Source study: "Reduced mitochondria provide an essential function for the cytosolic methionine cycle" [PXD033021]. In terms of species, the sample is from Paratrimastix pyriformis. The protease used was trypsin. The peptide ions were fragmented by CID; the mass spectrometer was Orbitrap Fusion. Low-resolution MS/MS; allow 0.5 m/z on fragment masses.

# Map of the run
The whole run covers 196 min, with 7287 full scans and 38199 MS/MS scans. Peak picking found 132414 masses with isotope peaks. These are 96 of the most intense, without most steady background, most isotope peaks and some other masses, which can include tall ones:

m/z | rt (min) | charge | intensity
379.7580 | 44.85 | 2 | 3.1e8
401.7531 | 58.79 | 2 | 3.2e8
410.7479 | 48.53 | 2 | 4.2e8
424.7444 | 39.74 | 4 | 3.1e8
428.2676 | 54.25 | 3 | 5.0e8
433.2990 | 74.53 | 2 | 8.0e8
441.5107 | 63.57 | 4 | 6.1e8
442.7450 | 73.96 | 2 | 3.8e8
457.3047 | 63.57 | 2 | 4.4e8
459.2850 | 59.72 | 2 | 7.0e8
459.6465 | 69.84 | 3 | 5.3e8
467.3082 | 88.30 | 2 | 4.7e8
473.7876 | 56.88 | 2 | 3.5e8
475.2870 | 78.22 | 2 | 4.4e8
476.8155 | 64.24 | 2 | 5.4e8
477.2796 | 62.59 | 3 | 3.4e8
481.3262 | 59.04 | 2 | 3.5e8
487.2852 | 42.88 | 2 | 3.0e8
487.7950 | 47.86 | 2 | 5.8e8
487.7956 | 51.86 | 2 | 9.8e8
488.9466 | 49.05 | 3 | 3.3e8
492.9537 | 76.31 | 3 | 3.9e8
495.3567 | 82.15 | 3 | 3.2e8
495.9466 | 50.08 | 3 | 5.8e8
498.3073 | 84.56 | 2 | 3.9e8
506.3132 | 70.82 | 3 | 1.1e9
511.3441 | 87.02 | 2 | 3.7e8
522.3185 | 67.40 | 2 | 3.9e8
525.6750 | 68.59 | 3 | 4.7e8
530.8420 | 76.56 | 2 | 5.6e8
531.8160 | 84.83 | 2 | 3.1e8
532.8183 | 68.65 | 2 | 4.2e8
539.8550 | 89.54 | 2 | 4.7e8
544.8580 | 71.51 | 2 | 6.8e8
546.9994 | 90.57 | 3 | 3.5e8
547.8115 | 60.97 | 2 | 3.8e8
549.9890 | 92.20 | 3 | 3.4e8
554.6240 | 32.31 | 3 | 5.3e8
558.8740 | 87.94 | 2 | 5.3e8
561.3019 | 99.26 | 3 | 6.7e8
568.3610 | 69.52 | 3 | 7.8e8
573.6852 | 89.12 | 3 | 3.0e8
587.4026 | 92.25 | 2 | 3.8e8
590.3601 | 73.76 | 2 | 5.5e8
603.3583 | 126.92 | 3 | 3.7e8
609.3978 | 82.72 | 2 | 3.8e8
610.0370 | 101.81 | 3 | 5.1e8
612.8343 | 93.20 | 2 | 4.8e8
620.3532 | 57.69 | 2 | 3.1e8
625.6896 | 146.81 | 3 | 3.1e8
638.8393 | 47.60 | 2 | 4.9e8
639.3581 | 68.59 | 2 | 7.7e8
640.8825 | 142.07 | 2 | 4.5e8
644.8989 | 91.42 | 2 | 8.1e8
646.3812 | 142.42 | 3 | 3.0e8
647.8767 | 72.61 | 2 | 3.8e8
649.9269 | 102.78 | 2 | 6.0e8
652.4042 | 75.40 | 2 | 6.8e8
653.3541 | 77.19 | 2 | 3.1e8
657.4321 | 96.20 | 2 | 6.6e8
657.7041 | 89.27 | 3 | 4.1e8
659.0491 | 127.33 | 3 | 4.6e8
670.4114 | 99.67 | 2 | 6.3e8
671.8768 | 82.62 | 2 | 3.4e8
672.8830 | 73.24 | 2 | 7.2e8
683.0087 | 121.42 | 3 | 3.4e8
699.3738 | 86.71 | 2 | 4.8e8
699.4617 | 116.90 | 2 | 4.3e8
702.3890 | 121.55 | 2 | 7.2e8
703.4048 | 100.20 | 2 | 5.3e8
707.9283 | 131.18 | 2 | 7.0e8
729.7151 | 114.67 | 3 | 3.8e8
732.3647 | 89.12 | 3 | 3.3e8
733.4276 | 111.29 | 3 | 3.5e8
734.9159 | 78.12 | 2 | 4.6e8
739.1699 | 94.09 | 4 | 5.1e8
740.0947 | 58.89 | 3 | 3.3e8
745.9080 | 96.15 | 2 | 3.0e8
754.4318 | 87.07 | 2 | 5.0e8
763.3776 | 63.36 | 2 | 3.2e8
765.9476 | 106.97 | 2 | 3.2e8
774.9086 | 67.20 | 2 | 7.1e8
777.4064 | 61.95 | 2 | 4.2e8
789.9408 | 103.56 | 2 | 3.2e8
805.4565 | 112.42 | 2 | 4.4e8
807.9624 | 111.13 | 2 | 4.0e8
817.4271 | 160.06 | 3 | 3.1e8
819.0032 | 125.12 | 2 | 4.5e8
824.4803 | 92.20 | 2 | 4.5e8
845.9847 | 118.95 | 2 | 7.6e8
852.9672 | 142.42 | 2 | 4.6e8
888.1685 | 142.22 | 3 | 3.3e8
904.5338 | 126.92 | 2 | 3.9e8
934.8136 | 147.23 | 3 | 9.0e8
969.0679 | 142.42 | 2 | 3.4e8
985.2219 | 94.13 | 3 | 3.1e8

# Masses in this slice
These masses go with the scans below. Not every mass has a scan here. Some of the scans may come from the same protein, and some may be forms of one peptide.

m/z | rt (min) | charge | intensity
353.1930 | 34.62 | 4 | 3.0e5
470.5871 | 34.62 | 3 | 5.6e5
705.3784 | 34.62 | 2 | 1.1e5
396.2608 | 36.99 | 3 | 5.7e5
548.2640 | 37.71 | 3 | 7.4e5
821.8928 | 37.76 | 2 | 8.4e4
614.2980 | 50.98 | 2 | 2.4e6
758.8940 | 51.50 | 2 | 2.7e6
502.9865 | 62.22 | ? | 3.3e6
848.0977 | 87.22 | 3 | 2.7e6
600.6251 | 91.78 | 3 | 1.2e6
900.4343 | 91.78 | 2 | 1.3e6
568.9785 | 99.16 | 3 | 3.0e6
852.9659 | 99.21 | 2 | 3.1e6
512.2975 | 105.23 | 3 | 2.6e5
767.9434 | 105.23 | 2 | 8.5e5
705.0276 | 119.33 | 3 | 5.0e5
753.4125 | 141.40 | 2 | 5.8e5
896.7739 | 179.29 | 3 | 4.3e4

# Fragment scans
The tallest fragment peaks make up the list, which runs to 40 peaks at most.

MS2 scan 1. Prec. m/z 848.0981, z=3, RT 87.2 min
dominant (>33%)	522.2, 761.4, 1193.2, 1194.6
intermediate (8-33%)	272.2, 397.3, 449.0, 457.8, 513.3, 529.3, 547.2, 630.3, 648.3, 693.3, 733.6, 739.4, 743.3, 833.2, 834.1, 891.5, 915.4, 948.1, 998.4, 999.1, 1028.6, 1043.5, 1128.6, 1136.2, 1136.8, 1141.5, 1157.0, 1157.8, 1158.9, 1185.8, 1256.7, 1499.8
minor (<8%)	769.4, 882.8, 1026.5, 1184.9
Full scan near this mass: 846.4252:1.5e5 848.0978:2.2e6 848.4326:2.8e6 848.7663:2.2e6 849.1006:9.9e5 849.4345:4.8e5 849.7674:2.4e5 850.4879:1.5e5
Hits:
1. [TMT6plex]-GMETLPGLEVQDEQQETRPR, probability 99%
Source protein: 40S ribosomal protein S17-B (PAPYR_7054, A0ABQ8UDV4)
Peaks accounted for:
272.2 y2
457.8 y7^2+
522.2 y8^2+
529.3 y4
547.2 b3
630.3 b4-H2O
648.3 b4
693.3 y11^2+ or b11^2+
743.3 b5-H2O
761.4 b5
769.4 y6-NH3
891.5 y15^2+
915.4 b7
948.1 y16^2+
998.4 y17^2+ or b16-H2O^2+
1026.5 y8-NH3
1028.6 b8
1043.5 y8
1128.6 y19^2+
1136.2 b18^2+
1141.5 y9-NH3
1157.8 b9
1158.9 b9 13C
1184.9 b19^2+
1256.7 b10
1499.8 b12

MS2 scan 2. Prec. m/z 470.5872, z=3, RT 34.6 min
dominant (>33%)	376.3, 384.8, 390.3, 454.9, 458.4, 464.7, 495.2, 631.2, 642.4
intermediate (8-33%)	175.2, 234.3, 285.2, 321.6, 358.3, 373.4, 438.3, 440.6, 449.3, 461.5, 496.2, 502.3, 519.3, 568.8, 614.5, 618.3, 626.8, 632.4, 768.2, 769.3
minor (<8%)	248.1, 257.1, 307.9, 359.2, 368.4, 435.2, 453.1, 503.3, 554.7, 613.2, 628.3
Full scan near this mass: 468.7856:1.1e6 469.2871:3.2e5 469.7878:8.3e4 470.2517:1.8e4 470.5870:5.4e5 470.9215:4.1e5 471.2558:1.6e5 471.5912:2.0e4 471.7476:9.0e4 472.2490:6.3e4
Hits:
1. [TMT6plex]-QHFHEEVVR, probability 99%
Source protein: Uncharacterized protein (PAPYR_10120, A0ABQ8UCE1)
Peaks accounted for:
175.2 y1
248.1 b2^2+
321.6 b3^2+
358.3 b1
373.4 y3
384.8 y6^2+
390.3 b4^2+
449.3 y7-H2O^2+
454.9 b5^2+
458.4 y7^2+
464.7 prec-H2O^3+
495.2 b2
496.2 b2 13C
502.3 y4
503.3 y4 13C
519.3 b6^2+
568.8 b7^2+
614.5 a3
618.3 b8^2+
631.2 y5
632.4 y5 13C
642.4 b3
768.2 y6
769.3 y6 13C

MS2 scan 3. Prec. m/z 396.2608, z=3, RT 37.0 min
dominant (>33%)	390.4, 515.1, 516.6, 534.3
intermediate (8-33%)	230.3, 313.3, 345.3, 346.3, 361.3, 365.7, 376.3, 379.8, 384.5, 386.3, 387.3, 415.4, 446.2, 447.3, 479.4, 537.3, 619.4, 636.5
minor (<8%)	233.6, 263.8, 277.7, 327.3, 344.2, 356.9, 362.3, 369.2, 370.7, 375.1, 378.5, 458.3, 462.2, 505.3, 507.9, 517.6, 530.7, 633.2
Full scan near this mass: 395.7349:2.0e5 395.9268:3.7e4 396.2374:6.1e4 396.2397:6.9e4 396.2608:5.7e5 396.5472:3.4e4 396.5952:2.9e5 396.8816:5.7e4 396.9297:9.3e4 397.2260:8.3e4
Hits:
1. [TMT6plex]-RPAVSAK[TMT6plex], probability 99%
Source protein: ATP-dependent RNA helicase (PAPYR_5797, A0ABQ8UGN2)
Peaks accounted for:
277.7 b3^2+
327.3 b4^2+
376.3 y1
386.3 b1
390.4 prec-H2O^3+
447.3 y2
534.3 y3
537.3 b3-NH3

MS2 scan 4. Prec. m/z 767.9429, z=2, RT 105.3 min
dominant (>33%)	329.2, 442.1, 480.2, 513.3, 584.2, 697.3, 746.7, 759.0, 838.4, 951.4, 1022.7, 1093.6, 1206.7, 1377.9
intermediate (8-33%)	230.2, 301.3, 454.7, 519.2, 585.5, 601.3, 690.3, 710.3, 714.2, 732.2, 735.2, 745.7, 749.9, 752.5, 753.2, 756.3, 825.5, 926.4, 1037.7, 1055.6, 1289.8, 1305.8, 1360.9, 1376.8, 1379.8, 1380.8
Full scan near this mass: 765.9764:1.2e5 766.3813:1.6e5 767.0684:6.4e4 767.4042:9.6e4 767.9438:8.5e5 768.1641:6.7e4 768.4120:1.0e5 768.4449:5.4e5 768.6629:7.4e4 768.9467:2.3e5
Hits:
1. [TMT6plex]-VLAALQTEYAAR, probability 99%
Source protein: Uncharacterized protein (PAPYR_10120, A0ABQ8UCE1)
Peaks accounted for:
301.3 a1
329.2 b1
442.1 b2
480.2 y4
513.3 b3
584.2 b4
697.3 b5
710.3 y6
759.0 prec-H2O^2+
825.5 b6
838.4 y7
926.4 b7
951.4 y8
1022.7 y9
1037.7 b8-H2O
1055.6 b8
1093.6 y10
1206.7 y11
1289.8 b10
1360.9 b11

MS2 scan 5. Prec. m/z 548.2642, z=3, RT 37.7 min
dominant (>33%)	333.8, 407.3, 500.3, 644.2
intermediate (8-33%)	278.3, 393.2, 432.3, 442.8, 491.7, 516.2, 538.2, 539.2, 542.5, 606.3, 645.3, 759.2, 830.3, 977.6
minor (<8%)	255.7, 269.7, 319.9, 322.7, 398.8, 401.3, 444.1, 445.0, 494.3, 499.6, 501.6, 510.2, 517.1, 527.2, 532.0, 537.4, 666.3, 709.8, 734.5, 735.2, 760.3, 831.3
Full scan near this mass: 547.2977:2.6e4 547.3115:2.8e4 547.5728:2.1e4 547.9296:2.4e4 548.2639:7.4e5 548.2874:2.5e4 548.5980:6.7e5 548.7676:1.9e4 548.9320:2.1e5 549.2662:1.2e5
Hits:
1. [TMT6plex]-NGHQFADPDQER, probability 99%
Source protein: folate gamma-glutamyl hydrolase (PAPYR_7443, A0ABQ8UD24)
Peaks accounted for:
269.7 b3^2+
322.7 y5^2+
333.8 b4^2+
401.3 b2
407.3 b5^2+
432.3 y3
442.8 b6^2+
491.7 b7-NH3^2+ or b7-H2O^2+
500.3 b7^2+
510.2 a3
538.2 b3
539.2 b3 13C
542.5 prec-H2O^3+
606.3 b9^2+
644.2 y5
645.3 y5 13C
666.3 b4
759.2 y6
760.3 y6 13C
830.3 y7
831.3 y7 13C

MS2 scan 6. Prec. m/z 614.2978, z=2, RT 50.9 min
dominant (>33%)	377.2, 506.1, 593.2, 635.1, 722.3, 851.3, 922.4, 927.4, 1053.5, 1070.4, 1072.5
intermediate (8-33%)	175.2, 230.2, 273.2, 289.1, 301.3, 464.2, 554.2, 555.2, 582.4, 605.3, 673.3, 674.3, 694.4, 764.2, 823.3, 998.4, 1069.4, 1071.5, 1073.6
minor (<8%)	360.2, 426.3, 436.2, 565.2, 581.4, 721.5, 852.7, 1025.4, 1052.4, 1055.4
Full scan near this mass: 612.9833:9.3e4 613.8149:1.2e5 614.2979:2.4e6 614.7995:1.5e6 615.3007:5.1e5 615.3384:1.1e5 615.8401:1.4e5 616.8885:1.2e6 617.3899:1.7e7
Hits:
1. [TMT6plex]-AYEEEAMR, probability 99%
Source protein: Uncharacterized protein (PAPYR_10120, A0ABQ8UCE1)
Peaks accounted for:
175.2 y1
273.2 a1
289.1 y2-NH3
301.3 b1
360.2 y3-NH3
377.2 y3
436.2 a2
464.2 b2
506.1 y4
565.2 a3
593.2 b3
605.3 prec-H2O^2+
635.1 y5
722.3 b4
764.2 y6
823.3 a5
851.3 b5
922.4 b6
927.4 y7
1025.4 a7
1053.5 b7

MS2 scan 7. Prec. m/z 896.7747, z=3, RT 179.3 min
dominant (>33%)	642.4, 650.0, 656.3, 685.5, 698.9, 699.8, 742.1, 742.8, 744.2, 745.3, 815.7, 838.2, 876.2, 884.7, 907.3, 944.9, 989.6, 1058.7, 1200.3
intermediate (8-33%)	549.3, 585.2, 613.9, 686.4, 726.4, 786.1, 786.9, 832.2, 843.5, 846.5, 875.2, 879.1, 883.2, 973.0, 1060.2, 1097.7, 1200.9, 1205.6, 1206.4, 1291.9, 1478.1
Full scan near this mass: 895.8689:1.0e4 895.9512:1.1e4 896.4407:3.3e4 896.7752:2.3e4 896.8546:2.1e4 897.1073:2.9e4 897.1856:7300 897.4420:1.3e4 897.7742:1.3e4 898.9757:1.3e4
Hits: not identified

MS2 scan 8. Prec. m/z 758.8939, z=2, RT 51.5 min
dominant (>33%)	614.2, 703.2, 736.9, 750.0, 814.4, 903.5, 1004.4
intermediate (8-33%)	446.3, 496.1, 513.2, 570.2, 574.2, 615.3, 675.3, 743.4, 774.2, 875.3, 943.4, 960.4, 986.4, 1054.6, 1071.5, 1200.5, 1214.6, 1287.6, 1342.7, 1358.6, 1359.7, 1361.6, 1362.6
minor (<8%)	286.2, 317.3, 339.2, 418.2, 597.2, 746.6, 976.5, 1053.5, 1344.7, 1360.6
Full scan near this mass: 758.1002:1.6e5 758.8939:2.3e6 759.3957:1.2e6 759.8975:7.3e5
Hits:
1. [TMT6plex]-SEQEAETPLQR, probability 99%
Source protein: ATP-dependent RNA helicase (PAPYR_5797, A0ABQ8UGN2)
Peaks accounted for:
286.2 y2-NH3
317.3 b1
418.2 a2
446.3 b2
496.1 y4-NH3
513.2 y4
574.2 b3
597.2 y5-NH3
614.2 y5
615.3 y5 13C
675.3 a4
703.2 b4
743.4 y6
750.0 prec-H2O^2+
774.2 b5
814.4 y7
903.5 b6
943.4 y8
976.5 a7
986.4 b7-H2O
1004.4 b7
1053.5 y9-H2O
1054.6 y9-NH3
1071.5 y9
1200.5 y10
1214.6 b9
1342.7 b10

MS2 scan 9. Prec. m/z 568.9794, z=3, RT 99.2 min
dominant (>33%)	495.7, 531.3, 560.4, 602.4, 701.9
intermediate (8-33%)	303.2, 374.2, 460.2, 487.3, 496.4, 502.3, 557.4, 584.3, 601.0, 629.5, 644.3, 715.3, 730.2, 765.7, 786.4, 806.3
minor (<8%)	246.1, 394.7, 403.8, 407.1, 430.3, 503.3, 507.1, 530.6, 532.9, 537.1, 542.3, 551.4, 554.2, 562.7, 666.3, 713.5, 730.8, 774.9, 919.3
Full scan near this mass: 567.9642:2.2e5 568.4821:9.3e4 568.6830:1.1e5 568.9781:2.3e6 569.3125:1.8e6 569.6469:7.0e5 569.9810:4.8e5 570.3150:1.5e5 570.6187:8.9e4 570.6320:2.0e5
Hits:
1. [TMT6plex]-AEQTFLAAAAQAGAR, probability 99%
Source protein: Uncharacterized protein (PAPYR_10120, A0ABQ8UCE1)
Peaks accounted for:
246.1 y2
303.2 y3
374.2 y4
430.3 b2
460.2 b6^2+
495.7 b7^2+
502.3 y5
503.3 y5 13C
531.3 b8^2+
602.4 b10^2+
629.5 y13-H2O^2+
644.3 y7
666.3 b11^2+
701.9 b12^2+
715.3 y8
730.2 b13^2+
765.7 b14^2+
786.4 y9
806.3 b5
919.3 b6

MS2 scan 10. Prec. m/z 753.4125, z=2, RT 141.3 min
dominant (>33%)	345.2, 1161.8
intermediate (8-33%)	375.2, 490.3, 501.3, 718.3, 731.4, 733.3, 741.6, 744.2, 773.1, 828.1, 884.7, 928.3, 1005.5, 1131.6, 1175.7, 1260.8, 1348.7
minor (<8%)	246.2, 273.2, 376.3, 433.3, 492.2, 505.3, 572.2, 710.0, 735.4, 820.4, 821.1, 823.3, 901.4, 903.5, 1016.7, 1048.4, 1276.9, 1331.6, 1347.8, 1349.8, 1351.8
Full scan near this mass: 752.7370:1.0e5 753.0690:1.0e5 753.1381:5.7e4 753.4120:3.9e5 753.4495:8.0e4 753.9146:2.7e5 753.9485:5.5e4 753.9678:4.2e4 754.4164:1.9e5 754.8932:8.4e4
Hits:
1. [TMT6plex]-DGVPFVSTVEAR, probability 65%
Source protein: folate gamma-glutamyl hydrolase (PAPYR_7443, A0ABQ8UD24), if the peptide is right
Peaks accounted for:
246.2 y2
345.2 b1
375.2 y3
501.3 b3
744.2 prec-H2O^2+
903.5 a7
1005.5 y9
1131.6 b9
1161.8 y11
1260.8 b10
1331.6 b11

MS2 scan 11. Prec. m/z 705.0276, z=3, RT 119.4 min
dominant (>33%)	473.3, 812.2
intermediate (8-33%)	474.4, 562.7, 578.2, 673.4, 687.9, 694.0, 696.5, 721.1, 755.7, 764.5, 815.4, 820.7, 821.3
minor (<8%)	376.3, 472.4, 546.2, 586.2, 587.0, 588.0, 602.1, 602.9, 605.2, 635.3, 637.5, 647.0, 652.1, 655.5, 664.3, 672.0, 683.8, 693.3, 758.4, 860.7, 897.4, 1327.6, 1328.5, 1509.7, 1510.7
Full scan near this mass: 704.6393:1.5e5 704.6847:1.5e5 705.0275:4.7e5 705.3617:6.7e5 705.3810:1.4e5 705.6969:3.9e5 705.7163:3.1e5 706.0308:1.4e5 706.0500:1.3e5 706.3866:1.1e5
Hits: none found

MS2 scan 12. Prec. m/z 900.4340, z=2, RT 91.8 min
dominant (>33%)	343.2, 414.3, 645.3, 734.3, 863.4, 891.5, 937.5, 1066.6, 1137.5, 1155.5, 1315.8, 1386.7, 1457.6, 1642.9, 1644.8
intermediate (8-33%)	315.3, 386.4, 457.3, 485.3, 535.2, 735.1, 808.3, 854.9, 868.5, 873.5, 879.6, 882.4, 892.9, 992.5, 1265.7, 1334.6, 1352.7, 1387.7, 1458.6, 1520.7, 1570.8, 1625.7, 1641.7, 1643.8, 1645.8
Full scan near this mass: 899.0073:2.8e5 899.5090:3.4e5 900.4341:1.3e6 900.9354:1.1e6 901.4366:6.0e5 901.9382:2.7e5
Hits:
1. [TMT6plex]-LAAC[Carbamidomethyl]YEEAQSWSR, probability 99%
Source protein: Uncharacterized protein (PAPYR_10120, A0ABQ8UCE1)
Peaks accounted for:
315.3 a1
343.2 b1
386.4 a2
414.3 b2
457.3 a3
485.3 b3
535.2 y4
645.3 b4
734.3 y6
735.1 y6 13C
808.3 b5
863.4 y7
891.5 prec-H2O^2+
937.5 b6
992.5 y8
1066.6 b7
1137.5 b8
1155.5 y9
1265.7 b9
1315.8 y10
1334.6 b10-H2O
1352.7 b10
1386.7 y11
1387.7 y11 13C
1457.6 y12
1458.6 y12 13C
1520.7 b11-H2O
1625.7 b12

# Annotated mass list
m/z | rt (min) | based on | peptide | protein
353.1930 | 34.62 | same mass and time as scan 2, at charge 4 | [TMT6plex]-QHFHEEVVR | Uncharacterized protein (A0ABQ8UCE1)
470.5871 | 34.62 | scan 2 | [TMT6plex]-QHFHEEVVR | Uncharacterized protein (A0ABQ8UCE1)
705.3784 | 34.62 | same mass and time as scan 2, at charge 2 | [TMT6plex]-QHFHEEVVR | Uncharacterized protein (A0ABQ8UCE1)
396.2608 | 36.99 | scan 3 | [TMT6plex]-RPAVSAK[TMT6plex] | ATP-dependent RNA helicase (A0ABQ8UGN2)
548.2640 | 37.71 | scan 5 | [TMT6plex]-NGHQFADPDQER | folate gamma-glutamyl hydrolase (A0ABQ8UD24)
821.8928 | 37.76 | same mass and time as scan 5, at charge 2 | [TMT6plex]-NGHQFADPDQER | folate gamma-glutamyl hydrolase (A0ABQ8UD24)
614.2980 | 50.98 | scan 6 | [TMT6plex]-AYEEEAMR | Uncharacterized protein (A0ABQ8UCE1)
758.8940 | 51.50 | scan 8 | [TMT6plex]-SEQEAETPLQR | ATP-dependent RNA helicase (A0ABQ8UGN2)
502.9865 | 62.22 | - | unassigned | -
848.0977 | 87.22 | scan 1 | [TMT6plex]-GMETLPGLEVQDEQQETRPR | 40S ribosomal protein S17-B (A0ABQ8UDV4)
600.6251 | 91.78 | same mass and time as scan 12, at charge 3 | [TMT6plex]-LAAC[Carbamidomethyl]YEEAQSWSR | Uncharacterized protein (A0ABQ8UCE1)
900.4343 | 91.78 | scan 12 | [TMT6plex]-LAAC[Carbamidomethyl]YEEAQSWSR | Uncharacterized protein (A0ABQ8UCE1)
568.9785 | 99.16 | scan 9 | [TMT6plex]-AEQTFLAAAAQAGAR | Uncharacterized protein (A0ABQ8UCE1)
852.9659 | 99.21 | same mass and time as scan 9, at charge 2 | [TMT6plex]-AEQTFLAAAAQAGAR | Uncharacterized protein (A0ABQ8UCE1)
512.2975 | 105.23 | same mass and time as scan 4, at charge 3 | [TMT6plex]-VLAALQTEYAAR | Uncharacterized protein (A0ABQ8UCE1)
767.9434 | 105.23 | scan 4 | [TMT6plex]-VLAALQTEYAAR | Uncharacterized protein (A0ABQ8UCE1)
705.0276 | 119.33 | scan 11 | unassigned | -
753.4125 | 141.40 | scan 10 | [TMT6plex]-DGVPFVSTVEAR (uncertain) | folate gamma-glutamyl hydrolase (A0ABQ8UD24), if the peptide is right
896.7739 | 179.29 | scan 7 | unassigned | -

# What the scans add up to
- Scans 2, 4, 6, 9 and 12: 5 peptides of Uncharacterized protein (PAPYR_10120, A0ABQ8UCE1). These scans cover residues 105-119, 156-168, 279-286, 436-447 and 457-465 of its 633 residues.
- Scans 3 and 8: 2 peptides of ATP-dependent RNA helicase (PAPYR_5797, A0ABQ8UGN2). These scans cover residues 122-128 and 901-911 of its 928 residues.